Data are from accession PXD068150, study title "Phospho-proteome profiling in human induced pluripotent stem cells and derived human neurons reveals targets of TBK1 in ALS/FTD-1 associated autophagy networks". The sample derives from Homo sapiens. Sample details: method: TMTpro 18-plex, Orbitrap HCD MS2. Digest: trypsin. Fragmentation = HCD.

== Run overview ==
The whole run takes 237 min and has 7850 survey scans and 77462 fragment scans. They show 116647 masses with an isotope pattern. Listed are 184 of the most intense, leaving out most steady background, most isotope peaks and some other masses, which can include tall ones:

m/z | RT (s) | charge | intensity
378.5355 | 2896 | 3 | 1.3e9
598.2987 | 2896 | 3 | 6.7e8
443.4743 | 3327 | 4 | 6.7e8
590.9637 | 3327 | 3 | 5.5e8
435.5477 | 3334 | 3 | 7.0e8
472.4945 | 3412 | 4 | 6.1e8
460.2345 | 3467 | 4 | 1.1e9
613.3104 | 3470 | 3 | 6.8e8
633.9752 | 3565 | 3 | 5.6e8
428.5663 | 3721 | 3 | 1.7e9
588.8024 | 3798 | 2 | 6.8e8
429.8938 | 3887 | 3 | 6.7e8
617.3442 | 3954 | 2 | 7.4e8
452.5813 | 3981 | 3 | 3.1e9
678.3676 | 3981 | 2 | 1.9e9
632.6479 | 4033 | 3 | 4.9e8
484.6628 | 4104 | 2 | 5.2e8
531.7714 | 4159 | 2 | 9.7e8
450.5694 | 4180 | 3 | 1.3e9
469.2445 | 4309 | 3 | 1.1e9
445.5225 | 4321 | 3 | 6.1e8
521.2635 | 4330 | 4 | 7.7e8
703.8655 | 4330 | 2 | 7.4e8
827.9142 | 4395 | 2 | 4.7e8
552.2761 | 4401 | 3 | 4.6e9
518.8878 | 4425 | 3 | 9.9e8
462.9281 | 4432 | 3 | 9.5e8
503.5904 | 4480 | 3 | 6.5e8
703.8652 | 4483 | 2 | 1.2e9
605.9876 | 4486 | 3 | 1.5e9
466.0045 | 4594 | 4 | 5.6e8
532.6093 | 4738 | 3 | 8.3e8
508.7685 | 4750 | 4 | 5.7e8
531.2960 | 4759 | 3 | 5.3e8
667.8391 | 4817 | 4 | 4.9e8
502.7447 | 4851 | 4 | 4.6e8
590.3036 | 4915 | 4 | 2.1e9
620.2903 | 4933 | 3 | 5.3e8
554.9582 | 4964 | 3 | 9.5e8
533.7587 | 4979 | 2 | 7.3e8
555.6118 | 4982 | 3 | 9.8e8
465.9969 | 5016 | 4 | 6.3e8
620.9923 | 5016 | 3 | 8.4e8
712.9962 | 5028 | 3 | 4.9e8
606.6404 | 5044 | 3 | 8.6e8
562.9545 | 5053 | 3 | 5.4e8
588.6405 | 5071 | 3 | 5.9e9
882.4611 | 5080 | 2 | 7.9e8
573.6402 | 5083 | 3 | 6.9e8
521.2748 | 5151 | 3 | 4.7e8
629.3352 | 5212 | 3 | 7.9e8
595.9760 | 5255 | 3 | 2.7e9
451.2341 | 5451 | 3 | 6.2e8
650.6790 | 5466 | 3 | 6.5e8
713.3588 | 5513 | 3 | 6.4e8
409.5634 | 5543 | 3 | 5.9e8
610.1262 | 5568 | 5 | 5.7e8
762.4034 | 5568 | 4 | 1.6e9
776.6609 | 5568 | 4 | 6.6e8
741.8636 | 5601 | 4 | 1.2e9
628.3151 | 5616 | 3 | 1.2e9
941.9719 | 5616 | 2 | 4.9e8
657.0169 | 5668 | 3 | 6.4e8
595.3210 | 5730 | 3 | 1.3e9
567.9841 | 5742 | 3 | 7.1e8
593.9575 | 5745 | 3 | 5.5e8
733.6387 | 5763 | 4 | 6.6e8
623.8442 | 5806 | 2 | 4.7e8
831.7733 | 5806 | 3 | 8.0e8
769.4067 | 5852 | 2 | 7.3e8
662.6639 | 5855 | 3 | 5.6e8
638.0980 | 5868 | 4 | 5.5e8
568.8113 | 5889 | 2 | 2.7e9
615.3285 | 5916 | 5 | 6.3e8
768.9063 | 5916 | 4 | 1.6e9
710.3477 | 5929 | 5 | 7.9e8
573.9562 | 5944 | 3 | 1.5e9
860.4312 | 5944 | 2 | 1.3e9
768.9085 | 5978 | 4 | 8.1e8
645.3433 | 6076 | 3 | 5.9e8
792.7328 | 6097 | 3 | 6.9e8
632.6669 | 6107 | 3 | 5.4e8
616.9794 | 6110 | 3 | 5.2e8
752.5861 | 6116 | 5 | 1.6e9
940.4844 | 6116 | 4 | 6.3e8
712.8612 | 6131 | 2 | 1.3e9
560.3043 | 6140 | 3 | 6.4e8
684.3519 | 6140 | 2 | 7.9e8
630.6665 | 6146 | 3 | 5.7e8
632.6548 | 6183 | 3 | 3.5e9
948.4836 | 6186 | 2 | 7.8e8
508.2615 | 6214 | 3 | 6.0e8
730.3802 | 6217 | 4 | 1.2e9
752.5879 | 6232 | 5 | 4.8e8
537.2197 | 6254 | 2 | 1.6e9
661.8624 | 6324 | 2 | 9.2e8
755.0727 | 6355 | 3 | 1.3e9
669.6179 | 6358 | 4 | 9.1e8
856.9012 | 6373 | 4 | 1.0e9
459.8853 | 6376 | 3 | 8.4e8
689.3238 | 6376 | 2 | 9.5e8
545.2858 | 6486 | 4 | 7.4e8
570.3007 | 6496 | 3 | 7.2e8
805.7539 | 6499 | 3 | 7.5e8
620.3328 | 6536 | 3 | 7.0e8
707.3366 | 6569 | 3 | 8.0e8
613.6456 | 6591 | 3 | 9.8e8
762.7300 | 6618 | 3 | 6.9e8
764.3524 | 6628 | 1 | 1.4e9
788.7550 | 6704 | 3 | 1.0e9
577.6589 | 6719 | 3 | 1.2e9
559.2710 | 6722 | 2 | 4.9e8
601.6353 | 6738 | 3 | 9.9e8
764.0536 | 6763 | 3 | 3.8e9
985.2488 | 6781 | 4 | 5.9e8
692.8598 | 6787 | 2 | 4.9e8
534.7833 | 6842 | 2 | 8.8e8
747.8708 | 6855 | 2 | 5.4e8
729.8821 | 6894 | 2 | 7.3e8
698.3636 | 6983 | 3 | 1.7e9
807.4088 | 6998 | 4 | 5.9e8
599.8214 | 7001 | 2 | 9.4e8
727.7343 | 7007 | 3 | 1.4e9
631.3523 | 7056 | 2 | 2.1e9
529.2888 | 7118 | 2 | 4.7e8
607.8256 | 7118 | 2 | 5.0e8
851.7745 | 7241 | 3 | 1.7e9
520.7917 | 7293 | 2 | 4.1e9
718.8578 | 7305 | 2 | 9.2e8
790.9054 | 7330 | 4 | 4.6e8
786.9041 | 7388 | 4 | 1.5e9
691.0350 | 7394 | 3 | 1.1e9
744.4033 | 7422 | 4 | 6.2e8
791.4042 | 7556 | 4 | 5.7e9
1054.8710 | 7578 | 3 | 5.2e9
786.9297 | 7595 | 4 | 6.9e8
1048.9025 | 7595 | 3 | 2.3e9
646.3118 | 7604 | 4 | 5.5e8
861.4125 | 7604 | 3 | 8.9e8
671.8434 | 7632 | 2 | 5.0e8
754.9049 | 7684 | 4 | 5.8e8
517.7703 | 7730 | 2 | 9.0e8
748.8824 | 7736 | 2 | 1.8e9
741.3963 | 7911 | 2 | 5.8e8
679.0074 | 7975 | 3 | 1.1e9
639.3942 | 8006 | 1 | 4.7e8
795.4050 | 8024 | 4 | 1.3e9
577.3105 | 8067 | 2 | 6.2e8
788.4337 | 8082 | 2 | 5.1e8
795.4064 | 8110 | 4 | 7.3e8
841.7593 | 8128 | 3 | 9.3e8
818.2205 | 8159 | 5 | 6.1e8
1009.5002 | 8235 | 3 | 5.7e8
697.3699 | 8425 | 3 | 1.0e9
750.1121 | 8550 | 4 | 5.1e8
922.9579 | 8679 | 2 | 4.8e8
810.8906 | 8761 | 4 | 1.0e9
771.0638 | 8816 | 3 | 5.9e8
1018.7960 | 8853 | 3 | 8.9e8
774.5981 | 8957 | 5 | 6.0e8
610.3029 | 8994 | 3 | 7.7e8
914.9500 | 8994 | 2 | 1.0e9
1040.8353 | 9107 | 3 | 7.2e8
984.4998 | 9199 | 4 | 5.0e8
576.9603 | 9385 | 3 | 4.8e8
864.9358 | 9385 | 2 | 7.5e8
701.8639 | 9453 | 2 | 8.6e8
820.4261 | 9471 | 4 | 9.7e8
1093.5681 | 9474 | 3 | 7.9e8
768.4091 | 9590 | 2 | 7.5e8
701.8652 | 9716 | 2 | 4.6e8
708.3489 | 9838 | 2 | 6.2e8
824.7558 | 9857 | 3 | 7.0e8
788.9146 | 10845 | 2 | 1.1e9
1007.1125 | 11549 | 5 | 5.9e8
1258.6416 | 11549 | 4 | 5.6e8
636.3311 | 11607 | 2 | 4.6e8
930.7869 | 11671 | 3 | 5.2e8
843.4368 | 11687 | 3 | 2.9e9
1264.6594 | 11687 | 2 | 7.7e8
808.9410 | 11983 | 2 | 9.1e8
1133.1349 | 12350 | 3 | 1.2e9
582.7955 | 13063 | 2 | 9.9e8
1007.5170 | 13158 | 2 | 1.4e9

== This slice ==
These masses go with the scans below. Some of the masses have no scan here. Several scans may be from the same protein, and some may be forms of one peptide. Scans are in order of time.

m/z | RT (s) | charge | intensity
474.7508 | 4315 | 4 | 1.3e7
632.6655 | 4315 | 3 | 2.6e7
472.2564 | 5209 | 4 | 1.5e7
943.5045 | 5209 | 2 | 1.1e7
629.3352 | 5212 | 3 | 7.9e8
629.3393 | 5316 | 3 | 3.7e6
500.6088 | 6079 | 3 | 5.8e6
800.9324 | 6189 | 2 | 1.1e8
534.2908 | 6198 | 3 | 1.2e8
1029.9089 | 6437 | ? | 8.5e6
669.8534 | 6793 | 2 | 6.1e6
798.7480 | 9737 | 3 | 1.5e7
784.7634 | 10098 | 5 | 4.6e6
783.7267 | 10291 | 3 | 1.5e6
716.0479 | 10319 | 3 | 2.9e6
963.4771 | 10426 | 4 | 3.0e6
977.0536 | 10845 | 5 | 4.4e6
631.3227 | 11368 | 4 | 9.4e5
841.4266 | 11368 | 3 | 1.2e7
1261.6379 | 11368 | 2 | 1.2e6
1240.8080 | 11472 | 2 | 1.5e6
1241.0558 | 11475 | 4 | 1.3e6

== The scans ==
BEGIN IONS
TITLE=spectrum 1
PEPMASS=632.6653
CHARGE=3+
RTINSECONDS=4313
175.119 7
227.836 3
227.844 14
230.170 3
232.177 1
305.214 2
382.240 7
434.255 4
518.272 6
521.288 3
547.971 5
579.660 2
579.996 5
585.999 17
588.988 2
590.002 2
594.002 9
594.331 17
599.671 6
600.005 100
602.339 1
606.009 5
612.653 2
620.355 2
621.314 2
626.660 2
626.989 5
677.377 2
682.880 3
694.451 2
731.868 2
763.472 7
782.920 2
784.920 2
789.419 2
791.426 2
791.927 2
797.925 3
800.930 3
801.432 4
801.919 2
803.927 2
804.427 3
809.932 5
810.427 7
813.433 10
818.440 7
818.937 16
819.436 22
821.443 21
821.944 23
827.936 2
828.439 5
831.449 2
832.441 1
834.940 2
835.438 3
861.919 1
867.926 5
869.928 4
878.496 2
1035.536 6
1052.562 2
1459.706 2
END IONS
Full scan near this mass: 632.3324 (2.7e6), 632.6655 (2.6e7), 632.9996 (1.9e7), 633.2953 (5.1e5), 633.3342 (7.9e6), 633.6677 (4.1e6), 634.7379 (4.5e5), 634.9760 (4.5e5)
Matched peaks:
175.119: y1+
305.214: whole tag
382.240: y4-H3PO4++
434.255: b1+
518.272: b7++
521.288: b2+
600.005: precursor-H3PO4+++
602.339: b3-H2O+
620.355: b3+
626.660: precursor-H2O+++
626.989: precursor-NH3+++
677.377: b4+
682.880: y10-H3PO4++
694.451: y3+
731.868: y10++
763.472: y4-H3PO4+
878.496: y5-H3PO4+
1035.536: b7+
Ranked matches:
#1 [TMTpro]-ESVGSRDS[Phospho]SK[TMTpro]R - probable, 90%
#2 [TMTpro]-ESVGSRDSS[Phospho]K[TMTpro]R - outside chance, 5%
Protein: Microtubule-associated protein 1S (MAP1S, Q66K74)

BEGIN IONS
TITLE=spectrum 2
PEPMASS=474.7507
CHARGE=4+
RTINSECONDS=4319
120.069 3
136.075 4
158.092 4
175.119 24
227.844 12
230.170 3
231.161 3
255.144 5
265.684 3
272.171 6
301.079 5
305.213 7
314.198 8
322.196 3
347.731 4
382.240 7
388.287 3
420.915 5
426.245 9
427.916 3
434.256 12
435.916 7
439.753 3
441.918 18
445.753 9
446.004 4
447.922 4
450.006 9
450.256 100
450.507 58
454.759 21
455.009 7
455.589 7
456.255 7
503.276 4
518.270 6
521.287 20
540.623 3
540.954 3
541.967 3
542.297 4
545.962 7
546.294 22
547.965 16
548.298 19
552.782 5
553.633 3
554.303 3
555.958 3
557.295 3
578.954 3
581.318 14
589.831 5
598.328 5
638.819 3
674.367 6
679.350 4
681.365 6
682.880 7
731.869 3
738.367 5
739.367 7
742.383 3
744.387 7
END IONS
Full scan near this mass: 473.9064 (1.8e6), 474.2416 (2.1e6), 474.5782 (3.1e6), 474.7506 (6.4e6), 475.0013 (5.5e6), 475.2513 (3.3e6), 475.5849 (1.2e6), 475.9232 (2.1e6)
The same neutral mass as scan 1, at another charge and at about the same time. The peaks in common include that scan's b1+, b2+, b7++, y1+ and y10++.
Matched peaks:
158.092: y1-NH3+
175.119: y1+
305.213: whole tag
347.731: y3++
382.240: y4-H3PO4++
434.256: b1+
439.753: y5-H3PO4++
450.256: precursor-H3PO4++++
450.507: precursor-H3PO4++++ M+1
503.276: b2-H2O+
518.270: b7++
521.287: b2+
552.782: b8-H3PO4++
589.831: y8-H3PO4++
638.819: y8++
679.350: y9-H2O++
682.880: y10-H3PO4++
731.869: y10++
Ranked matches:
#1 [TMTpro]-ESVGSRDS[Phospho]SK[TMTpro]R - probable, 90%
#2 [TMTpro]-ESVGSRDSS[Phospho]K[TMTpro]R - outside chance, 5%
Protein: Microtubule-associated protein 1S (MAP1S, Q66K74)

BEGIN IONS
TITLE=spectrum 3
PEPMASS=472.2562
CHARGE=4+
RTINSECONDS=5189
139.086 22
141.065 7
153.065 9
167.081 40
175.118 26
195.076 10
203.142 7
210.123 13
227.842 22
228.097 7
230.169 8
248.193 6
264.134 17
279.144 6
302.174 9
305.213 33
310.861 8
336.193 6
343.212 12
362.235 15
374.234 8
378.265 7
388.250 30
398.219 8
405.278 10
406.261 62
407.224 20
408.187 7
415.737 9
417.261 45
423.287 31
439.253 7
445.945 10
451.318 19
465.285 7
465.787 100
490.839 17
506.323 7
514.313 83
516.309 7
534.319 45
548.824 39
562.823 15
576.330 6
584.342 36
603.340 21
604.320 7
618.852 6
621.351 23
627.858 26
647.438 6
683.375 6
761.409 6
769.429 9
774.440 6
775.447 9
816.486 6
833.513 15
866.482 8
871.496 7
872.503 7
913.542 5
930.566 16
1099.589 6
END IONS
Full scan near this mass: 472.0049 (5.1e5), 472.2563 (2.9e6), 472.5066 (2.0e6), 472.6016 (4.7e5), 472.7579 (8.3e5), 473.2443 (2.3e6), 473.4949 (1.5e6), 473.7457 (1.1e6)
Matched peaks:
175.118: y1+
305.213: whole tag
310.861: y5+++
343.212: y6+++
378.265: a1+
406.261: b1+
417.261: y4++
465.787: y5++
506.323: a2+
514.313: y6++
516.309: b2-H2O+
534.319: b2+
548.824: y7-H3PO4++
584.342: y8-H3PO4++
603.340: b3-H2O+
604.320: b3-NH3+
621.351: b3+
627.858: y9-H3PO4++
761.409: b5-H3PO4+
816.486: y4-NH3+
833.513: y4+
913.542: y5-NH3+
930.566: y5+
Ranked matches:
#1 [TMTpro]-TQSAS[Phospho]PPPK[TMTpro]ER - secure, 99%
Protein: LINE-1 retrotransposable element ORF1 protein (L1RE1, Q9UN81)

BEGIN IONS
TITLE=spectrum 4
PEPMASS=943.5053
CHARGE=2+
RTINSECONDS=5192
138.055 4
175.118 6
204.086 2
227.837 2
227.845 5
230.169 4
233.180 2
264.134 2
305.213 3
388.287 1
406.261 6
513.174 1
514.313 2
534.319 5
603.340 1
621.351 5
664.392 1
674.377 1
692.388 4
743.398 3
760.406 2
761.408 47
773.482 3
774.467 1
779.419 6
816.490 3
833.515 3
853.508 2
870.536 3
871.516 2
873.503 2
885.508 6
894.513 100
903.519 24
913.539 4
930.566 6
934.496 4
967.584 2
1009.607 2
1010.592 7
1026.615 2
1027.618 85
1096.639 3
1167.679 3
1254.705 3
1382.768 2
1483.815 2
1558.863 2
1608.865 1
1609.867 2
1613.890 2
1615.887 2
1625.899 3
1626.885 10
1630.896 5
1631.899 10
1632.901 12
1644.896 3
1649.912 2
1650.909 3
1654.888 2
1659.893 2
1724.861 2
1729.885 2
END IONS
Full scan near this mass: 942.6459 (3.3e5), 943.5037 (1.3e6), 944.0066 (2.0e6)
The same neutral mass as scan 3, in a different charge state and at about the same time. The peaks in common include scan 3's b1+, b2+, b3+, y1+, y4+, y5+ and y6++.
Matched peaks:
175.118: y1+
305.213: whole tag
406.261: b1+
514.313: y6++
534.319: b2+
603.340: b3-H2O+
621.351: b3+
664.392: a4+
674.377: b4-H2O+
692.388: b4+
761.408: b5-H3PO4+
816.490: y4-NH3+
833.515: y4+
853.508: internal PPPK[TMTpro]E
894.513: precursor-H3PO4++
913.539: y5-NH3+
930.566: y5+
934.496: precursor-H2O++
1009.607: y6-H2O+
1010.592: y6-NH3+
1027.618: y6+
1096.639: y7-H3PO4+
1167.679: y8-H3PO4+
1254.705: y9-H3PO4+
1382.768: y10-H3PO4+
Ranked matches:
#1 [TMTpro]-TQSAS[Phospho]PPPK[TMTpro]ER - secure, 99%
Protein: LINE-1 retrotransposable element ORF1 protein (L1RE1, Q9UN81)

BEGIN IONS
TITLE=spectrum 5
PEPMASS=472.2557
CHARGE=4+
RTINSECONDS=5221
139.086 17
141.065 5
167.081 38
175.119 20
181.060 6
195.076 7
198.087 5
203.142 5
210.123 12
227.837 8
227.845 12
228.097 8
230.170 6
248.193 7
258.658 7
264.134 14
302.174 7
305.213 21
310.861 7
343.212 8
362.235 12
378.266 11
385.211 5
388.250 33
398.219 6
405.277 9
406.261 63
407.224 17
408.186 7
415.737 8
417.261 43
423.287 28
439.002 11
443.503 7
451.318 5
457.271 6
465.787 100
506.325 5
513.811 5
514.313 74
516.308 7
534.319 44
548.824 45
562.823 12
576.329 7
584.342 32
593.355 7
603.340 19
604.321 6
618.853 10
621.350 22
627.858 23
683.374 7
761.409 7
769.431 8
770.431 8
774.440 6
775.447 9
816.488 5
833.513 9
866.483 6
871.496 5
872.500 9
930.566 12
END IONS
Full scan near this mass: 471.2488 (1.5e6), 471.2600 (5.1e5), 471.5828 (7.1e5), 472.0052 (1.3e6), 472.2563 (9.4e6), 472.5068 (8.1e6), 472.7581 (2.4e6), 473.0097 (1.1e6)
Same precursor as scan 3. The peaks in common include that scan's y1+, y4+, y4++, y5+, y5++, y5+++, y6++ and y6+++.
Matched peaks:
175.119: y1+
305.213: whole tag
310.861: y5+++
343.212: y6+++
378.266: a1+
406.261: b1+
417.261: y4++
457.271: y5-NH3++
465.787: y5++
506.325: a2+
514.313: y6++
516.308: b2-H2O+
534.319: b2+
548.824: y7-H3PO4++
584.342: y8-H3PO4++
593.355: a3+
603.340: b3-H2O+
604.321: b3-NH3+
621.350: b3+
627.858: y9-H3PO4++
761.409: b5-H3PO4+
816.488: y4-NH3+
833.513: y4+
930.566: y5+
Ranked matches:
#1 [TMTpro]-TQSAS[Phospho]PPPK[TMTpro]ER - secure, 99%
Protein: LINE-1 retrotransposable element ORF1 protein (L1RE1, Q9UN81)

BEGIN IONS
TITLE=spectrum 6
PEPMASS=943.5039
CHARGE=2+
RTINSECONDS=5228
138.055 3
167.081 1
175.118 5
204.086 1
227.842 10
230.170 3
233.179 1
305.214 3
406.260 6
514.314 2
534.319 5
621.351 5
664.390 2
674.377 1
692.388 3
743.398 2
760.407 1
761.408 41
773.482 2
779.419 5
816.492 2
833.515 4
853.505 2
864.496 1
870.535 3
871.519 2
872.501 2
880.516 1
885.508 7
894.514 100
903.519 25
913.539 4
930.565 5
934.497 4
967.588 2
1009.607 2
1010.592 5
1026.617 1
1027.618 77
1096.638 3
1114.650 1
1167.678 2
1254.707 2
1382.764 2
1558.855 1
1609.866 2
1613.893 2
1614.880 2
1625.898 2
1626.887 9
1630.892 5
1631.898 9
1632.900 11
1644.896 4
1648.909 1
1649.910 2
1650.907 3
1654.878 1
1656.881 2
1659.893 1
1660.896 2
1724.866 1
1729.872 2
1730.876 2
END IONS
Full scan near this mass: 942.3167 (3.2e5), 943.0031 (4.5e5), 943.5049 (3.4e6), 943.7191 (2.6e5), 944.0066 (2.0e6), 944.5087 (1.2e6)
The same neutral mass as scan 5, at another charge and at about the same time. Shared peaks include scan 5's b1+, b2+, b3+, y1+, y4+, y5+ and y6++.
Matched peaks:
175.118: y1+
305.214: whole tag
406.260: b1+
514.314: y6++
534.319: b2+
621.351: b3+
664.390: a4+
674.377: b4-H2O+
692.388: b4+
761.408: b5-H3PO4+
816.492: y4-NH3+
833.515: y4+
853.505: internal PPPK[TMTpro]E
894.514: precursor-H3PO4++
913.539: y5-NH3+
930.565: y5+
934.497: precursor-H2O++
1009.607: y6-H2O+
1010.592: y6-NH3+
1027.618: y6+
1096.638: y7-H3PO4+
1167.678: y8-H3PO4+
1254.707: y9-H3PO4+
1382.764: y10-H3PO4+
Ranked matches:
#1 [TMTpro]-TQSAS[Phospho]PPPK[TMTpro]ER - secure, 99%
Protein: LINE-1 retrotransposable element ORF1 protein (L1RE1, Q9UN81)

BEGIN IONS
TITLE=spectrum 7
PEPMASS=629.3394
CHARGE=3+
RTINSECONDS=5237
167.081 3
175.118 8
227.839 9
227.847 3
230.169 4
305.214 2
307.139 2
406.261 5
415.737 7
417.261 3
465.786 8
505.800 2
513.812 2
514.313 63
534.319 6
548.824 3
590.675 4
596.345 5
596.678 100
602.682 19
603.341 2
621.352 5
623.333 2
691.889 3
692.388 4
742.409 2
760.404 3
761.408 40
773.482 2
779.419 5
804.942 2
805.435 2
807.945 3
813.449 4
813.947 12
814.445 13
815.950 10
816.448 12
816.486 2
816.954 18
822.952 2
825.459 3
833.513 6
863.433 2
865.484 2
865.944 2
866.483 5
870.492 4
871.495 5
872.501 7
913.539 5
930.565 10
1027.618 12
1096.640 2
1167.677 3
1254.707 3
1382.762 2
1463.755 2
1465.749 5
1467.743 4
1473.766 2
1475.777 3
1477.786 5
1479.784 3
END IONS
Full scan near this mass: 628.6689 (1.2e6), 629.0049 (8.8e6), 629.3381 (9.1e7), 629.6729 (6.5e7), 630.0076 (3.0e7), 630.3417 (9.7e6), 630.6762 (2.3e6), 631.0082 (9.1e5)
Same neutral mass as scan 4, at another charge. Shared peaks include that scan's b2+, b3+, b4+, y1+, y4+, y5+, y6+ and y6++.
Matched peaks:
175.118: y1+
305.214: whole tag
406.261: b1+
417.261: y4++
465.786: y5++
505.800: y6-NH3++
514.313: y6++
534.319: b2+
548.824: y7-H3PO4++
596.678: precursor-H3PO4+++
603.341: b3-H2O+
621.352: b3+
623.333: precursor-H2O+++
691.889: y10-H3PO4++
692.388: b4+
761.408: b5-H3PO4+
816.486: y4-NH3+
833.513: y4+
913.539: y5-NH3+
930.565: y5+
1027.618: y6+
1096.640: y7-H3PO4+
1167.677: y8-H3PO4+
1254.707: y9-H3PO4+
1382.762: y10-H3PO4+
Ranked matches:
#1 [TMTpro]-TQSAS[Phospho]PPPK[TMTpro]ER - secure, 99%
Protein: LINE-1 retrotransposable element ORF1 protein (L1RE1, Q9UN81)

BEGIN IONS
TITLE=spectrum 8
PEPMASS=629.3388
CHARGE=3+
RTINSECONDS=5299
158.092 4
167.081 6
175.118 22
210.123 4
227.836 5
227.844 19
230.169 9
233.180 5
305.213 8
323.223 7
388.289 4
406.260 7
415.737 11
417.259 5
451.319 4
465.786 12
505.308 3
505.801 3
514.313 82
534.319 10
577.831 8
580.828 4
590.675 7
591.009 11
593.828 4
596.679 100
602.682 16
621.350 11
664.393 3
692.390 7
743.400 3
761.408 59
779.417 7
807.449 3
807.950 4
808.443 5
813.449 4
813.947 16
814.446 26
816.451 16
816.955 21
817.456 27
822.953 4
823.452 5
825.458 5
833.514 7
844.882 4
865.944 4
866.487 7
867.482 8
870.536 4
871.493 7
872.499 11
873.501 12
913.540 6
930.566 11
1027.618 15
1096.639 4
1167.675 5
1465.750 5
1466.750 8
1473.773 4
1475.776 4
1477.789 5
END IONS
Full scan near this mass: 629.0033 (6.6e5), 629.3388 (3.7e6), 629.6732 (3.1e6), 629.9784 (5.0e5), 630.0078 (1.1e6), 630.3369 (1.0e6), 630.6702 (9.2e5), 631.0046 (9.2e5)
The same neutral mass as scan 5, at another charge. The peaks in common include that scan's b2+, b3+, y1+, y4+, y4++, y5+, y5++ and y6++.
Matched peaks:
158.092: y1-NH3+
175.118: y1+
305.213: whole tag
406.260: b1+
417.259: y4++
465.786: y5++
505.308: y6-H2O++
505.801: y6-NH3++
514.313: y6++
534.319: b2+
596.679: precursor-H3PO4+++
621.350: b3+
664.393: a4+
692.390: b4+
761.408: b5-H3PO4+
833.514: y4+
913.540: y5-NH3+
930.566: y5+
1027.618: y6+
1096.639: y7-H3PO4+
1167.675: y8-H3PO4+
Ranked matches:
#1 [TMTpro]-TQSAS[Phospho]PPPK[TMTpro]ER - secure, 99%
Protein: LINE-1 retrotransposable element ORF1 protein (L1RE1, Q9UN81)

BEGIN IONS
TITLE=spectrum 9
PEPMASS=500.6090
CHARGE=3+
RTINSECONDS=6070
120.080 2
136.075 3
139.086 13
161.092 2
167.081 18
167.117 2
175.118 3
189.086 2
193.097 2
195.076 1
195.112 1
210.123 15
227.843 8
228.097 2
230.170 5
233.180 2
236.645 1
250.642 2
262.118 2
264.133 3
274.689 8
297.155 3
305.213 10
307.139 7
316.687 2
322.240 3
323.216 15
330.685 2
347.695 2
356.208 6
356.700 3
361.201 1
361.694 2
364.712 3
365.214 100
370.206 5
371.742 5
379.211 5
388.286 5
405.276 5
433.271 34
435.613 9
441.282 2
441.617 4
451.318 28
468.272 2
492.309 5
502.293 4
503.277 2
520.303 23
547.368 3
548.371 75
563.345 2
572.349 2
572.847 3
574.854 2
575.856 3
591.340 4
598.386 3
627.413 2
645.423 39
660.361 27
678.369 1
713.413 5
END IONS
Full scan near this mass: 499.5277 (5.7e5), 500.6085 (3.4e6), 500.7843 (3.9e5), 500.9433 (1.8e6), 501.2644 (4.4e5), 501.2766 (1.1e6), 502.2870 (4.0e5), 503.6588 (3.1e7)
Matched peaks:
167.117: internal PP-CO
195.112: internal PP
274.689: y2++
305.213: whole tag
323.216: y3++
371.742: y4++
405.276: a1+
433.271: b1+
451.318: y1+
492.309: a2+
502.293: b2-H2O+
503.277: b2-NH3+
520.303: b2+
548.371: y2+
563.345: a3+
591.340: b3+
627.413: y3-H2O+
645.423: y3+
660.361: b4-H3PO4+
Ranked matches:
#1 [TMTpro]-QSAS[Phospho]PPPK[TMTpro] - secure, 99%
Protein: LINE-1 retrotransposable element ORF1 protein (L1RE1, Q9UN81)

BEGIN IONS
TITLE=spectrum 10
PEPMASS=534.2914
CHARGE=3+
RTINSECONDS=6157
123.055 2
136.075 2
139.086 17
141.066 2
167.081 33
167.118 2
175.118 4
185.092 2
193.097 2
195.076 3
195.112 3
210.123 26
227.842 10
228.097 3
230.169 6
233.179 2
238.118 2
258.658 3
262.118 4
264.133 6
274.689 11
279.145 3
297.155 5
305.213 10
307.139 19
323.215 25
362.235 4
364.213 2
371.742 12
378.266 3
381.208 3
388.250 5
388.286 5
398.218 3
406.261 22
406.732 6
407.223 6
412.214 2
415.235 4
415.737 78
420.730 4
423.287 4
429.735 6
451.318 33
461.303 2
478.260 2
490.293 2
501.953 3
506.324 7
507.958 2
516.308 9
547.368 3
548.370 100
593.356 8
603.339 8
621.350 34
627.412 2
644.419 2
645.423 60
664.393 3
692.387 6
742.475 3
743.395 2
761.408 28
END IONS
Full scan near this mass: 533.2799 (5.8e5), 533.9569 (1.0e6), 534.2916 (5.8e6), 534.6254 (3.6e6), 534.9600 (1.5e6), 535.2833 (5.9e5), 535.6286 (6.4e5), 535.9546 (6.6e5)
Against scan 9, the neutral mass is about 101.05 Da heavier. The peaks in common include scan 9's y1+, y2+, y2++, y3+, y3++ and y4++. Moved by the same mass: scan 9's b2+ to 621.350 (b3+ here), b3+ to 692.387 (b4+ here).
Matched peaks:
167.118: internal PP-CO
195.112: internal PP
274.689: y2++
305.213: whole tag
323.215: y3++
371.742: y4++
378.266: a1+
406.261: b1+
451.318: y1+
506.324: a2+
516.308: b2-H2O+
548.370: y2+
593.356: a3+
603.339: b3-H2O+
621.350: b3+
627.412: y3-H2O+
645.423: y3+
664.393: a4+
692.387: b4+
742.475: y4+
761.408: b5-H3PO4+
Ranked matches:
#1 [TMTpro]-TQSAS[Phospho]PPPK[TMTpro] - secure, 99%
Protein: LINE-1 retrotransposable element ORF1 protein (L1RE1, Q9UN81)

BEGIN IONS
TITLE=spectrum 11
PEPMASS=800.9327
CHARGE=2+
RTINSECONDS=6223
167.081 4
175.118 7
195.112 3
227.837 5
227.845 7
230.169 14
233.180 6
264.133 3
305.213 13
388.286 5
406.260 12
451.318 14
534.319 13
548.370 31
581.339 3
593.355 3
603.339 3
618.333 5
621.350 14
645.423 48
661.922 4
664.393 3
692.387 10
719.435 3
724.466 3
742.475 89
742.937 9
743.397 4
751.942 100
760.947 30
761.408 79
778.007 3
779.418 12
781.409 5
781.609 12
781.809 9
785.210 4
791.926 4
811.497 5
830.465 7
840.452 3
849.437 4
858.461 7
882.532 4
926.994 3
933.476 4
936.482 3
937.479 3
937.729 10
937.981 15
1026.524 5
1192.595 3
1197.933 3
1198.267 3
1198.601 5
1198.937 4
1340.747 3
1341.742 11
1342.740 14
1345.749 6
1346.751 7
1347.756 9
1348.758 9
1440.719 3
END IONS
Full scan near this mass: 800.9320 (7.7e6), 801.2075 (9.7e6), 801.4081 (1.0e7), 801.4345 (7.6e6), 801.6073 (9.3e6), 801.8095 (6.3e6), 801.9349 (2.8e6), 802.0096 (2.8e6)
The same neutral mass as scan 10, in a different charge state. Shared peaks include scan 10's b1+, b3+, b4+, y1+, y2+, y3+ and y4+.
Matched peaks:
195.112: internal PP
305.213: whole tag
406.260: b1+
451.318: y1+
534.319: b2+
548.370: y2+
593.355: a3+
603.339: b3-H2O+
621.350: b3+
645.423: y3+
664.393: a4+
692.387: b4+
724.466: y4-H2O+
742.475: y4+
751.942: precursor-H3PO4++
761.408: b5-H3PO4+
791.926: precursor-H2O++
811.497: y5-H3PO4+
858.461: b6-H3PO4+
882.532: y6-H3PO4+
Ranked matches:
#1 [TMTpro]-TQSAS[Phospho]PPPK[TMTpro] - secure, 99%
Protein: LINE-1 retrotransposable element ORF1 protein (L1RE1, Q9UN81)

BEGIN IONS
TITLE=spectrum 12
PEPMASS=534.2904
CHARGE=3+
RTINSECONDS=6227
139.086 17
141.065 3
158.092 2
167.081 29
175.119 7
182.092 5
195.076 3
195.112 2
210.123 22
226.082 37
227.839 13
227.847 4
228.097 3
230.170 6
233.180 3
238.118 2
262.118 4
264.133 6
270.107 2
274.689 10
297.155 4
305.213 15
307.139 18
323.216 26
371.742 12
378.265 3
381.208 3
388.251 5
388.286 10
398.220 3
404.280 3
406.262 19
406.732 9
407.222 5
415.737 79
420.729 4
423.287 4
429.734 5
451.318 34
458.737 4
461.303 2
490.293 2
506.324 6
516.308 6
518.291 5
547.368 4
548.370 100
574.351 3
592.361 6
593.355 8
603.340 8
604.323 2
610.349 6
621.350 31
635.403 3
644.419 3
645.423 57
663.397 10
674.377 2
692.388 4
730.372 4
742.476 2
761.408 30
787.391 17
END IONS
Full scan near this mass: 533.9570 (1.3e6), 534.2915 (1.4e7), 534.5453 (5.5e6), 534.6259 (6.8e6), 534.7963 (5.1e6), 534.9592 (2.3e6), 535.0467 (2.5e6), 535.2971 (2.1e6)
Same neutral mass as scan 11, at another charge and at about the same time. The peaks in common include that scan's b1+, b3+, b4+, y1+, y2+, y3+ and y4+.
Matched peaks:
195.112: internal PP
274.689: y2++
305.213: whole tag
323.216: y3++
371.742: y4++
378.265: a1+
406.262: b1+
451.318: y1+
506.324: a2+
516.308: b2-H2O+
548.370: y2+
593.355: a3+
603.340: b3-H2O+
604.323: b3-NH3+
621.350: b3+
645.423: y3+
674.377: b4-H2O+
692.388: b4+
742.476: y4+
761.408: b5-H3PO4+
Ranked matches:
#1 [TMTpro]-TQSAS[Phospho]PPPK[TMTpro] - secure, 99%
Protein: LINE-1 retrotransposable element ORF1 protein (L1RE1, Q9UN81)

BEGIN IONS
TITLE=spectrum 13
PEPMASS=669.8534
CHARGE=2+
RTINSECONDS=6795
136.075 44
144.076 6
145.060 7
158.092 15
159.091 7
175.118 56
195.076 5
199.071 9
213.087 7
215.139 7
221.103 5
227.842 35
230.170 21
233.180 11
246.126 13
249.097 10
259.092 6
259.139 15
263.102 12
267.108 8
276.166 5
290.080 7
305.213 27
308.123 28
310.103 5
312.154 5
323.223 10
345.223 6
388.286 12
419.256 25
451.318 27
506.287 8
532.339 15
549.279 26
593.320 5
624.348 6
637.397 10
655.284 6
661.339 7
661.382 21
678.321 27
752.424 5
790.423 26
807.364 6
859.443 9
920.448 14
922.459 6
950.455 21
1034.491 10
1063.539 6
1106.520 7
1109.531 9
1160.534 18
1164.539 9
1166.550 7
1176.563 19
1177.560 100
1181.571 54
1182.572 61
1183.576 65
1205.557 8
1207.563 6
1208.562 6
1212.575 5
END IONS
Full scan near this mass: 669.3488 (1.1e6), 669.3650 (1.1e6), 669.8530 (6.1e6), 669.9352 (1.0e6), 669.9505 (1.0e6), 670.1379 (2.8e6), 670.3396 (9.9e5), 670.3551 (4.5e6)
Matched peaks:
158.092: y1-NH3+
175.118: y1+
259.139: y2-NH3+
276.166: y2+
305.213: whole tag
419.256: b1+
532.339: b2+
549.279: y4+
661.339: precursor-NH3++
661.382: b3+
678.321: y5+
790.423: b4+
807.364: y6+
920.448: y7+
922.459: a5+
950.455: b5+
1063.539: b6+
Ranked matches:
#1 [TMTpro]-NLEEC[Carbamidomethyl]ITR - secure, 99%
Protein: LINE-1 retrotransposable element ORF1 protein (L1RE1, Q9UN81)

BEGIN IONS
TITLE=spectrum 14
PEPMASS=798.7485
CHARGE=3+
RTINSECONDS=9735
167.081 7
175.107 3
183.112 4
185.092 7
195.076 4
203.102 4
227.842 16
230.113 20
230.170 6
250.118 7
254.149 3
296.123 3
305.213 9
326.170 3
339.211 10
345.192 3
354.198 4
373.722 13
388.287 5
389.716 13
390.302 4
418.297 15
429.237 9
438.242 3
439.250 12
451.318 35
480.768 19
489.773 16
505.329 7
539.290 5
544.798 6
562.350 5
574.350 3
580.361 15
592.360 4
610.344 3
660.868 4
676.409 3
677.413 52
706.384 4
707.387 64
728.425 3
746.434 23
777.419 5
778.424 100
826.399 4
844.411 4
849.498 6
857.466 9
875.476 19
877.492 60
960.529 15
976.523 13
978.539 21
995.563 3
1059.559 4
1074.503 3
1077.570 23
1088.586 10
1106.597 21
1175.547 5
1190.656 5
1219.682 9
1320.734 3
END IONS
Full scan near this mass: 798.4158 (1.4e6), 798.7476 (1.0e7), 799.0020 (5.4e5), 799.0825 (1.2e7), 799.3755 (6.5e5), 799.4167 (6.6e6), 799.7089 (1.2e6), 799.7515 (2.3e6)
Matched peaks:
175.107: internal TT-CO
185.092: internal TT-H2O
203.102: internal TT
230.113: internal TQ
305.213: whole tag
339.211: y3++
373.722: y4-H3PO4++
390.302: a1+
418.297: b1+
438.242: y5-H3PO4++
451.318: y1+
505.329: b2+
539.290: y7-H3PO4++
562.350: y2-H2O+
574.350: b3-H2O+
580.361: y2+
592.360: b3+
677.413: y3+
707.387: b4+
746.434: y4-H3PO4+
778.424: b5+
826.399: y4-H2O+
844.411: y4+
849.498: a6+
875.476: y5-H3PO4+
877.492: b6+
960.529: b7-H2O+
976.523: y6-H3PO4+
978.539: b7+
1074.503: y6+
1077.570: y7-H3PO4+
1088.586: b8-H2O+
1106.597: b8+
1175.547: y7+
1190.656: y8-H3PO4+
1219.682: b9+
1320.734: b10+
Ranked matches:
#1 [TMTpro]-LSSDAVTQITTES[Phospho]PEK[TMTpro] - secure, 99%
Protein: Centrosome-associated protein ALMS1 (ALMS1, Q8TCU4)

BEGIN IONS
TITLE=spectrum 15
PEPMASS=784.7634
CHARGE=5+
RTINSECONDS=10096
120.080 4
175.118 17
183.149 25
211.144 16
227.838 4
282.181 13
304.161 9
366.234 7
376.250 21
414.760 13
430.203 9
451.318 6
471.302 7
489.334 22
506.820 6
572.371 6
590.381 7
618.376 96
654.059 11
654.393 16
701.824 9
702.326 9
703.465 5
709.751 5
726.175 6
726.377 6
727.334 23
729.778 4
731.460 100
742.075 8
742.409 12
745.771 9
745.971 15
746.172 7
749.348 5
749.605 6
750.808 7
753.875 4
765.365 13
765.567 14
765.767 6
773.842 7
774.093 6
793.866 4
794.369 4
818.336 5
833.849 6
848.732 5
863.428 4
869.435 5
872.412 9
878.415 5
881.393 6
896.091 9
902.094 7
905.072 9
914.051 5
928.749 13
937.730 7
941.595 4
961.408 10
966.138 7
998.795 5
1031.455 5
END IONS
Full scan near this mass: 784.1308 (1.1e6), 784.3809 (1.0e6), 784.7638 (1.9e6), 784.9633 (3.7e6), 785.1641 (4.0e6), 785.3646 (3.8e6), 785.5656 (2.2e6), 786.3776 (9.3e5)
Matched peaks:
175.118: y1+
183.149: internal LP-CO
211.144: internal LP
282.181: internal PLA
304.161: y2+
376.250: b1+
430.203: y4-H3PO4+
489.334: b2+
590.381: a3+
618.376: b3+
703.465: a4+
727.334: y7-H3PO4+
731.460: b4+
750.808: y13-H3PO4++
941.595: b6+
Ranked matches:
#1 [TMTpro]-ALELPLAASSIPRPRT[Phospho]PS[Phospho]PESHRS[Phospho]PAEGS[Phospho]ER - outside chance, 20%
#2 [TMTpro]-ALELPLAAS[Phospho]SIPRPRTPS[Phospho]PESHRS[Phospho]PAEGS[Phospho]ER - outside chance, 15%
#3 [TMTpro]-ALELPLAASS[Phospho]IPRPRTPS[Phospho]PESHRS[Phospho]PAEGS[Phospho]ER - outside chance, 10%
#4 [TMTpro]-ALELPLAAS[Phospho]SIPRPRT[Phospho]PSPESHRS[Phospho]PAEGS[Phospho]ER - outside chance, 5%
#5 another sequence or form - uncertain, 50%
Protein: Microtubule-associated protein 1S (MAP1S, Q66K74), if the peptide is right

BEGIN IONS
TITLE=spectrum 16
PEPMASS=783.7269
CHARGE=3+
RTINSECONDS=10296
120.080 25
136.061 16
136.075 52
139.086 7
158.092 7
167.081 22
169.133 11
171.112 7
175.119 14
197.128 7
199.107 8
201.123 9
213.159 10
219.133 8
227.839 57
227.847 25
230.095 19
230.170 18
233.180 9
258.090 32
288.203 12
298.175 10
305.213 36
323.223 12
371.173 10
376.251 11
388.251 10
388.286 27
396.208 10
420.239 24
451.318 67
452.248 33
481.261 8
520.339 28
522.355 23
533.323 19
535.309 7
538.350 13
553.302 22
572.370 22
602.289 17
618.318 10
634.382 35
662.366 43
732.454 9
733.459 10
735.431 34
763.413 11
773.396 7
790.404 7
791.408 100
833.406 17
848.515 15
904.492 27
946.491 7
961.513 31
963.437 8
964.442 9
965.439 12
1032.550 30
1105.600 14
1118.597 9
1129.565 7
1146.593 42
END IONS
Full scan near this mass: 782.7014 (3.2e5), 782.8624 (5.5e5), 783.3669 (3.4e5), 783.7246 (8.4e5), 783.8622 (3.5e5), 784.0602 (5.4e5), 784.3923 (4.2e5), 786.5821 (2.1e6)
Matched peaks:
171.112: internal LG
230.095: internal PC[Carbamidomethyl]-CO
258.090: internal PC[Carbamidomethyl]
305.213: whole tag
371.173: internal PC[Carbamidomethyl]L
420.239: b1+
451.318: y1+
520.339: y2-H3PO4+
533.323: b2+
553.302: y7-H3PO4++
602.289: y7++
618.318: y2+
662.366: b3+
735.431: y4-H3PO4+
763.413: a4+
773.396: b4-H2O+
791.408: b4+
833.406: y4+
848.515: y5-H3PO4+
904.492: b5+
946.491: y5+
961.513: b6+
1032.550: b7+
1105.600: y7-H3PO4+
1118.597: a8+
1129.565: b8-NH3+
1146.593: b8+
Ranked matches:
#1 [TMTpro]-DLEELGANPC[Carbamidomethyl]LTNS[Phospho]K[TMTpro] - secure, 98%
Protein: Dual E2 ubiquitin-conjugating enzyme/E3 ubiquitin-protein ligase BIRC6 (BIRC6, Q9NR09)

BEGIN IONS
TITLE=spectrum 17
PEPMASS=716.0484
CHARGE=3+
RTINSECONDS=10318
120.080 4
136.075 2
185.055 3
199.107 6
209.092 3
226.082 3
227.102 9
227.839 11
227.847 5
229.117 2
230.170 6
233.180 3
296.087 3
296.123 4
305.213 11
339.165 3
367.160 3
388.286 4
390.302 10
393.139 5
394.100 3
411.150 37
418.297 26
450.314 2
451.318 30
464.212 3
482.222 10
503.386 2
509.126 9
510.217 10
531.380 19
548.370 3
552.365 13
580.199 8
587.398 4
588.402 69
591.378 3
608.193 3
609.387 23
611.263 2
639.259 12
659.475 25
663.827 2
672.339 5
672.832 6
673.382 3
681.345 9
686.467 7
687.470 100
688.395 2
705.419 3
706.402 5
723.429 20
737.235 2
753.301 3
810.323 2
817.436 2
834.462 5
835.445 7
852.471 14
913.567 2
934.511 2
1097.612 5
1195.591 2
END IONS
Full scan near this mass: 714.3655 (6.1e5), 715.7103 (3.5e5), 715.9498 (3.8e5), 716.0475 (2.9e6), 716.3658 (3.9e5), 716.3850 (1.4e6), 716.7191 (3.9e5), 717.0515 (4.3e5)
Matched peaks:
199.107: internal PE-CO
209.092: internal PE-H2O
227.102: internal PE
229.117: internal VE
305.213: whole tag
390.302: a1+
394.100: internal PES[Phospho]
418.297: b1+
451.318: y1+
503.386: a2+
509.126: internal PES[Phospho]D
531.380: b2+
552.365: y2+
588.402: b3+
591.378: y3-H2O+
608.193: internal PES[Phospho]DV
609.387: y3+
659.475: a4+
681.345: y10-H3PO4++
687.470: b4+
705.419: y4-H2O+
706.402: y4-NH3+
723.429: y4+
737.235: internal PES[Phospho]DVE
834.462: y5-H2O+
835.445: y5-NH3+
852.471: y5+
913.567: b6+
934.511: y6-NH3+
1097.612: b8-H3PO4+
1195.591: b8+
Ranked matches:
#1 [TMTpro]-LIGVPES[Phospho]DVENGTK[TMTpro] - secure, 99%
Protein: LINE-1 retrotransposable element ORF1 protein (L1RE1, Q9UN81)

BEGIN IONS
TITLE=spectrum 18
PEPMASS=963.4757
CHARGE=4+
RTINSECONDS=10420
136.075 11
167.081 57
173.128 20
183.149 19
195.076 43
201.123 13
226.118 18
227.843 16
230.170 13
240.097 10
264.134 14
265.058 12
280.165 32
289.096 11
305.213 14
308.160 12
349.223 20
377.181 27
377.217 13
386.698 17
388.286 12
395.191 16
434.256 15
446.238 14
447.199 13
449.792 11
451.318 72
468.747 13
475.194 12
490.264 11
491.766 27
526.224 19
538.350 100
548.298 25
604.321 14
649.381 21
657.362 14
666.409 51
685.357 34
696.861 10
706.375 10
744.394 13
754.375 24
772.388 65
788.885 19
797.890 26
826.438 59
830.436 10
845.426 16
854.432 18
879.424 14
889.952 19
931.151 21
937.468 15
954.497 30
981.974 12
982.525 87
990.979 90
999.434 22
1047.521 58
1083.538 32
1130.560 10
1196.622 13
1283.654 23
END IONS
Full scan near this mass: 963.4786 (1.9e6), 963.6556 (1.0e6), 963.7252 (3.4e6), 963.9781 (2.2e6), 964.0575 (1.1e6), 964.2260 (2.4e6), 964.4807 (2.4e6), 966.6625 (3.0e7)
Matched peaks:
173.128: internal SI-CO
201.123: internal SI
226.118: internal PQ
265.058: internal PS[Phospho]
289.096: internal QC[Carbamidomethyl]
305.213: whole tag
386.698: b4++
434.256: b1+
451.318: y1+
468.747: y5-H2O++
475.194: internal LPS[Phospho]P
491.766: b6++
526.224: internal PQGQD
538.350: y2+
548.298: b2+
604.321: b8++
649.381: y3-NH3+
657.362: a3+
666.409: y3+
685.357: b3+
696.861: b10++
744.394: a4+
754.375: b11++
772.388: b4+
788.885: b12-H2O++
797.890: b12++
826.438: y4+
830.436: y12-H3PO4++
845.426: b13-H2O++
854.432: b13++
879.424: y12++
889.952: b14++
937.468: y5-NH3+
954.497: y5+
981.974: b16-H2O++
982.525: b6+
990.979: b16++
1047.521: b17++
1083.538: y6+
1130.560: b19-H3PO4++
1196.622: y7+
1283.654: y8+
Ranked matches:
#1 [TMTpro]-ENHSPLPQGQDSIASDLPS[Phospho]PISLEQC[Carbamidomethyl]QSK[TMTpro] - secure, 98%
Protein: Centrosome-associated protein ALMS1 (ALMS1, Q8TCU4)

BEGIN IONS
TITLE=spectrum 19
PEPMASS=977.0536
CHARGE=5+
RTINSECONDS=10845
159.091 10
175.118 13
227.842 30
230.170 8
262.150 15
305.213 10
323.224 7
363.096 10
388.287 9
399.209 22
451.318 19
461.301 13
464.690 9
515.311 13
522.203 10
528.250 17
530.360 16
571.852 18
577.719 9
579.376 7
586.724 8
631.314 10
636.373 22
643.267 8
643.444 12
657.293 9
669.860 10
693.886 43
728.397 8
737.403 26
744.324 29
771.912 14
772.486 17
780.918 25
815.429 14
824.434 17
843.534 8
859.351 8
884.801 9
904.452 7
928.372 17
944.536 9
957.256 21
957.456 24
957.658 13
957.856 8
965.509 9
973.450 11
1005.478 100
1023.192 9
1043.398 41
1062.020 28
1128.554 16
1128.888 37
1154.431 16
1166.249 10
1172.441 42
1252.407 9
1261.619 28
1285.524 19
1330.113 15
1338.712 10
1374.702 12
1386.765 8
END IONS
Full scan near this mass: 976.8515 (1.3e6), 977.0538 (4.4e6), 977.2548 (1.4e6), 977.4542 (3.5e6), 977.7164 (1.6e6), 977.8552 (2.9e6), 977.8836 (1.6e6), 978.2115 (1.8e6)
Matched peaks:
159.091: W immonium
175.118: y1+
262.150: y2+
305.213: whole tag
363.096: internal C[Carbamidomethyl]SD
399.209: y3+
464.690: y8-H3PO4++
515.311: b6++
522.203: y9-H3PO4++
528.250: y4+
530.360: internal PK[TMTpro]
571.852: b7++
586.724: y10-H3PO4++
636.373: b8++
643.267: y11-H3PO4++
643.444: internal IPK[TMTpro]
657.293: y5+
693.886: b9++
728.397: b10-H2O++
737.403: b10++
744.324: y6+
771.912: b11-H2O++
772.486: internal PK[TMTpro]LE
780.918: b11++
815.429: b12-H2O++
824.434: b12++
843.534: b5+
859.351: y7+
884.801: b18+++
904.452: b13++
928.372: y8-H3PO4+
944.536: internal PK[TMTpro]LEGD
965.509: b20+++
1005.478: b15++
1043.398: y9-H3PO4+
1062.020: b16++
1128.554: b25+++
1128.888: b25+++ M+1
1166.249: b26+++
1172.441: y10-H3PO4+
1252.407: y10-H2O+
1285.524: y11-H3PO4+
1330.113: y21-H3PO4++
1386.765: b9+
Ranked matches:
#1 [TMTpro]-RPTLAWLEDSSSC[Carbamidomethyl]SDIPK[TMTpro]LEGDSDDLLEDS[Phospho]DSEEHSR with an M+2 precursor - secure, 99%
Protein: Dual E2 ubiquitin-conjugating enzyme/E3 ubiquitin-protein ligase BIRC6 (BIRC6, Q9NR09)

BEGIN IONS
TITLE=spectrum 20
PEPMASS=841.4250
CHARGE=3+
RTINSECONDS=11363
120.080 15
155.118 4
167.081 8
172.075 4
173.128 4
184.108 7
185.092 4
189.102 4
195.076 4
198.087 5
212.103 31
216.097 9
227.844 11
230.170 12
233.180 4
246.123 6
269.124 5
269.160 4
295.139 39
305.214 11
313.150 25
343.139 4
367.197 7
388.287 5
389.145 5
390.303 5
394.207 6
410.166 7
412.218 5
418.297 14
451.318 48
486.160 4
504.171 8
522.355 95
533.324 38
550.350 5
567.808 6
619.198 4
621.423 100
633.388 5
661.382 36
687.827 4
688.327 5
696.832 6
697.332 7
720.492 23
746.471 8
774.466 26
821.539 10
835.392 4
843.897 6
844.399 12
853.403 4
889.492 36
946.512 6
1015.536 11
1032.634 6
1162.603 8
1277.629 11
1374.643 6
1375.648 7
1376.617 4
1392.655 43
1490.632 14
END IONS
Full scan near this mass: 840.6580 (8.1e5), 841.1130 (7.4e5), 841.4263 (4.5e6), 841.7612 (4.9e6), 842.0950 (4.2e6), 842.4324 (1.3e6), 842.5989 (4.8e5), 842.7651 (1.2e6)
Matched peaks:
120.080: F immonium
184.108: internal PN-CO
198.087: internal NT-H2O
212.103: internal PN
216.097: internal NT
295.139: internal PNT-H2O
305.214: whole tag
313.150: internal PNT
390.303: a1+
412.218: internal PNTV
418.297: b1+
451.318: y1+
522.355: y2+
533.324: b2+
621.423: y3+
633.388: a3+
661.382: b3+
720.492: y4+
746.471: a4+
774.466: b4+
821.539: y5+
889.492: b5+
946.512: b6+
1015.536: b7-H3PO4+
1032.634: y7+
1162.603: b8-H3PO4+
1277.629: b9-H3PO4+
1392.655: b10-H3PO4+
1490.632: b10+
Ranked matches:
#1 [TMTpro]-LDQLDGS[Phospho]FDDPNTVVAK[TMTpro] - secure, 99%
Protein: Protein Hook homolog 1 (HOOK1, Q9UJC3)

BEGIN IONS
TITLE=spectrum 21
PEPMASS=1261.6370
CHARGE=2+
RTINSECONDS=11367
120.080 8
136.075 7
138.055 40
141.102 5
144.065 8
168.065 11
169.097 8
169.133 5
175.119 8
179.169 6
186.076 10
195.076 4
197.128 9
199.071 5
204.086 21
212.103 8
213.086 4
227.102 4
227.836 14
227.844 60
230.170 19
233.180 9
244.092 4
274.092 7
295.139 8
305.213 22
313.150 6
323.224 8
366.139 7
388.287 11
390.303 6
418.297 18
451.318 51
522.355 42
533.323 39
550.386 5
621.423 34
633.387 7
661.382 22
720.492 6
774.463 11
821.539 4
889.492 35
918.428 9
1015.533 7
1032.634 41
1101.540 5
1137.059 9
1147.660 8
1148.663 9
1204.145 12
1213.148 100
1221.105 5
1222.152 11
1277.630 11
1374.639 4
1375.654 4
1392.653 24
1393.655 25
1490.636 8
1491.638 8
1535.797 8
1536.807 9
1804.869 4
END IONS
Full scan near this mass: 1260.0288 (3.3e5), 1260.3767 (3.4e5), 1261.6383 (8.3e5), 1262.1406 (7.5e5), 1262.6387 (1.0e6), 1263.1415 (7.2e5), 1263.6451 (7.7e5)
The same neutral mass as scan 20, at another charge and at about the same time. The peaks in common include that scan's b5+, b10+, y1+, y2+, y3+, y4+, y5+ and y7+.
Matched peaks:
120.080: F immonium
212.103: internal PN
213.086: internal DP
244.092: internal DQ
295.139: internal PNT-H2O
305.213: whole tag
313.150: internal PNT
390.303: a1+
418.297: b1+
451.318: y1+
522.355: y2+
533.323: b2+
621.423: y3+
633.387: a3+
661.382: b3+
720.492: y4+
774.463: b4+
821.539: y5+
889.492: b5+
1015.533: b7-H3PO4+
1032.634: y7+
1147.660: y8+
1148.663: y8+ M+1
1277.630: b9-H3PO4+
1392.653: b10-H3PO4+
1393.655: b10-H3PO4+ M+1
1490.636: b10+
1491.638: b10+ M+1
1535.797: y12-H3PO4+
1536.807: y12-H3PO4+ M+1
Ranked matches:
#1 [TMTpro]-LDQLDGS[Phospho]FDDPNTVVAK[TMTpro] - secure, 99%
Protein: Protein Hook homolog 1 (HOOK1, Q9UJC3)

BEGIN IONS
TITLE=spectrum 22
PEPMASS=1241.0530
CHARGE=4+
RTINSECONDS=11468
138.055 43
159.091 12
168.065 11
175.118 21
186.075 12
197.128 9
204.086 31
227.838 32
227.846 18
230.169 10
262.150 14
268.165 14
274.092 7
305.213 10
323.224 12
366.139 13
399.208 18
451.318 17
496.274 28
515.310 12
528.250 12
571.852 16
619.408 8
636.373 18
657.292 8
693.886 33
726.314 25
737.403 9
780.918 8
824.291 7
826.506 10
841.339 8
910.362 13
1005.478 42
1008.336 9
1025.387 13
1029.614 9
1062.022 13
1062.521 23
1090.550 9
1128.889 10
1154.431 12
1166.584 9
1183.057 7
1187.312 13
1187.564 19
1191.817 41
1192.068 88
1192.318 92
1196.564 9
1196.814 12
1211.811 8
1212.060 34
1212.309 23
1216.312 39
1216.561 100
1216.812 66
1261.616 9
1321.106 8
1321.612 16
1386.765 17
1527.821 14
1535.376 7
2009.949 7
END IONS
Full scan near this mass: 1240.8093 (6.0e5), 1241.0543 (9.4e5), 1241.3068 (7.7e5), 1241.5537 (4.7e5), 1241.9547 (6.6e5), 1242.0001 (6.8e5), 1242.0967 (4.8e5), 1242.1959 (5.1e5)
Matched peaks:
159.091: W immonium
175.118: y1+
262.150: y2+
305.213: whole tag
399.208: y3+
515.310: b6++
528.250: y4+
571.852: b7++
636.373: b8++
657.292: y5+
693.886: b9++
726.314: y6-H3PO4+
737.403: b10++
780.918: b11++
824.291: y6+
826.506: b5-NH3+
841.339: y7-H3PO4+
1005.478: b15++
1008.336: y8-H3PO4+
1029.614: b6+
1062.022: b16++
1062.521: b16++ M+1
1191.817: y28+++
1386.765: b9+
2009.949: b15+
Ranked matches:
#1 [TMTpro]-RPTLAWLEDSSSC[Carbamidomethyl]SDIPK[TMTpro]LEGDSDDLLEDS[Phospho]DS[Phospho]EEHSR with an M+2 precursor - favoured, 80%
#2 [TMTpro]-RPTLAWLEDSSSC[Carbamidomethyl]SDIPK[TMTpro]LEGDS[Phospho]DDLLEDSDS[Phospho]EEHSR with an M+2 precursor - outside chance, 5%
Protein: Dual E2 ubiquitin-conjugating enzyme/E3 ubiquitin-protein ligase BIRC6 (BIRC6, Q9NR09)

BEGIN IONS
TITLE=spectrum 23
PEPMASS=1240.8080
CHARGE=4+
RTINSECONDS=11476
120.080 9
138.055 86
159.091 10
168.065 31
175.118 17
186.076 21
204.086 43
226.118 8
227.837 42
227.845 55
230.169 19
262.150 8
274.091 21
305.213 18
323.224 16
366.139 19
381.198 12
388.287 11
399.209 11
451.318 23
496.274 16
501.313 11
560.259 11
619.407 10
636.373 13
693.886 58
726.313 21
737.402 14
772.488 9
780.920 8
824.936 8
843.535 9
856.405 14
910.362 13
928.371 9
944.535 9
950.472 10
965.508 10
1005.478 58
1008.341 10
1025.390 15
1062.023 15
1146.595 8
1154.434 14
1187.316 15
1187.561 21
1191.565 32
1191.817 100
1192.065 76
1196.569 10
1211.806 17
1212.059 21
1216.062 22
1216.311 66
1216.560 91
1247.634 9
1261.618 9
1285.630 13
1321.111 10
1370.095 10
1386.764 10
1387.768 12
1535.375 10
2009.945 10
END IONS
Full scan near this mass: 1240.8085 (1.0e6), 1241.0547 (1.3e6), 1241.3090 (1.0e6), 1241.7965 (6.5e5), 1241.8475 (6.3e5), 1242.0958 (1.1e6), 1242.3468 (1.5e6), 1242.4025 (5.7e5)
Matched peaks:
159.091: W immonium
175.118: y1+
262.150: y2+
305.213: whole tag
381.198: y3-H2O+
399.209: y3+
636.373: b8++
693.886: b9++
726.313: y6-H3PO4+
737.402: b10++
772.488: internal PK[TMTpro]LE
780.920: b11++
843.535: b5+
928.371: y8-H3PO4+
944.535: internal PK[TMTpro]LEGD
965.508: b20+++
1005.478: b15++
1008.341: y8-H2O+
1062.023: b16++
1191.817: y28+++
1216.062: precursor-H3PO4++++
1216.311: precursor-H3PO4++++ M+1
1216.560: precursor-H3PO4++++ M+2
1370.095: y21-H3PO4++
1386.764: b9+
1387.768: b9+ M+1
2009.945: b15+
Ranked matches:
#1 [TMTpro]-RPTLAWLEDSSSC[Carbamidomethyl]SDIPK[TMTpro]LEGDS[Phospho]DDLLEDSDS[Phospho]EEHSR with an M+1 precursor - uncertain, 60%
#2 [TMTpro]-RPTLAWLEDSSSC[Carbamidomethyl]SDIPK[TMTpro]LEGDSDDLLEDS[Phospho]DS[Phospho]EEHSR with an M+1 precursor - outside chance, 20%
#3 another sequence or form - outside chance, 20%
Protein: Dual E2 ubiquitin-conjugating enzyme/E3 ubiquitin-protein ligase BIRC6 (BIRC6, Q9NR09), if the peptide is right

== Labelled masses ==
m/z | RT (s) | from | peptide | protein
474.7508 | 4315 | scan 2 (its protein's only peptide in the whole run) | [TMTpro]-ESVGSRDS[Phospho]SK[TMTpro]R (site uncertain) | MAP1S (rests on one peptide)
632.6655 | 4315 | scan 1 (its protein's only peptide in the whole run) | [TMTpro]-ESVGSRDS[Phospho]SK[TMTpro]R (site uncertain) | MAP1S (rests on one peptide)
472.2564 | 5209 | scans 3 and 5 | [TMTpro]-TQSAS[Phospho]PPPK[TMTpro]ER | L1RE1
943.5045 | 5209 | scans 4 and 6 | [TMTpro]-TQSAS[Phospho]PPPK[TMTpro]ER | L1RE1
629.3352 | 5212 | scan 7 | [TMTpro]-TQSAS[Phospho]PPPK[TMTpro]ER | L1RE1
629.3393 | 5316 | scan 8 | [TMTpro]-TQSAS[Phospho]PPPK[TMTpro]ER | L1RE1
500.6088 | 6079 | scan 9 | [TMTpro]-QSAS[Phospho]PPPK[TMTpro] | L1RE1
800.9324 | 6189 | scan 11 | [TMTpro]-TQSAS[Phospho]PPPK[TMTpro] | L1RE1
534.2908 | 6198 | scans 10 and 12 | [TMTpro]-TQSAS[Phospho]PPPK[TMTpro] | L1RE1
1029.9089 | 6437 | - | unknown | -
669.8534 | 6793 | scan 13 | [TMTpro]-NLEEC[Carbamidomethyl]ITR | L1RE1
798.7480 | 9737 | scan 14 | [TMTpro]-LSSDAVTQITTES[Phospho]PEK[TMTpro] | ALMS1
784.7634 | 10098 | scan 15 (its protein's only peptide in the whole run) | [TMTpro]-ALELPLAASSIPRPRT[Phospho]PS[Phospho]PESHRS[Phospho]PAEGS[Phospho]ER (only a guess) | MAP1S, if the peptide is right (rests on one peptide)
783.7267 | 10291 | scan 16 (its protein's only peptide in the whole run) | [TMTpro]-DLEELGANPC[Carbamidomethyl]LTNS[Phospho]K[TMTpro] | BIRC6 (rests on one peptide)
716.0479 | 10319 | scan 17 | [TMTpro]-LIGVPES[Phospho]DVENGTK[TMTpro] | L1RE1
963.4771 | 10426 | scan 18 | [TMTpro]-ENHSPLPQGQDSIASDLPS[Phospho]PISLEQC[Carbamidomethyl]QSK[TMTpro] | ALMS1
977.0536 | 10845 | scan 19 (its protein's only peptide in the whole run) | [TMTpro]-RPTLAWLEDSSSC[Carbamidomethyl]SDIPK[TMTpro]LEGDSDDLLEDS[Phospho]DSEEHSR with an M+2 precursor | BIRC6 (rests on one peptide)
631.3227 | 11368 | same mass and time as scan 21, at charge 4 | [TMTpro]-LDQLDGS[Phospho]FDDPNTVVAK[TMTpro] | HOOK1
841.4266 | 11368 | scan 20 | [TMTpro]-LDQLDGS[Phospho]FDDPNTVVAK[TMTpro] | HOOK1
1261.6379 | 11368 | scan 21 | [TMTpro]-LDQLDGS[Phospho]FDDPNTVVAK[TMTpro] | HOOK1
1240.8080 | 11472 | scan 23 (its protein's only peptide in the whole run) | [TMTpro]-RPTLAWLEDSSSC[Carbamidomethyl]SDIPK[TMTpro]LEGDS[Phospho]DDLLEDSDS[Phospho]EEHSR with an M+1 precursor (uncertain) | BIRC6, if the peptide is right (rests on one peptide)
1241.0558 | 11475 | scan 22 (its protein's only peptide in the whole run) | [TMTpro]-RPTLAWLEDSSSC[Carbamidomethyl]SDIPK[TMTpro]LEGDSDDLLEDS[Phospho]DS[Phospho]EEHSR with an M+2 precursor (site uncertain) | BIRC6 (rests on one peptide)

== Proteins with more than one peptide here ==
- Scans 3, 4, 5, 6, 7, 8, 9, 10, 11, 12, 13 and 17: 5 peptides of LINE-1 retrotransposable element ORF1 protein (L1RE1, Q9UN81). These scans cover residues 14-24, 72-79 and 160-173 of its 338 residues.
- Scans 14 and 18: 2 peptides of Centrosome-associated protein ALMS1 (ALMS1, Q8TCU4). These scans cover residues 2944-2972 and 3196-3211 of its 4168 residues.
- Scans 16, 19 and 22: 2 peptides of Dual E2 ubiquitin-conjugating enzyme/E3 ubiquitin-protein ligase BIRC6 (BIRC6, Q9NR09). These scans cover residues 451-487 and 534-548 of its 4857 residues. Scan 23 may belong here too.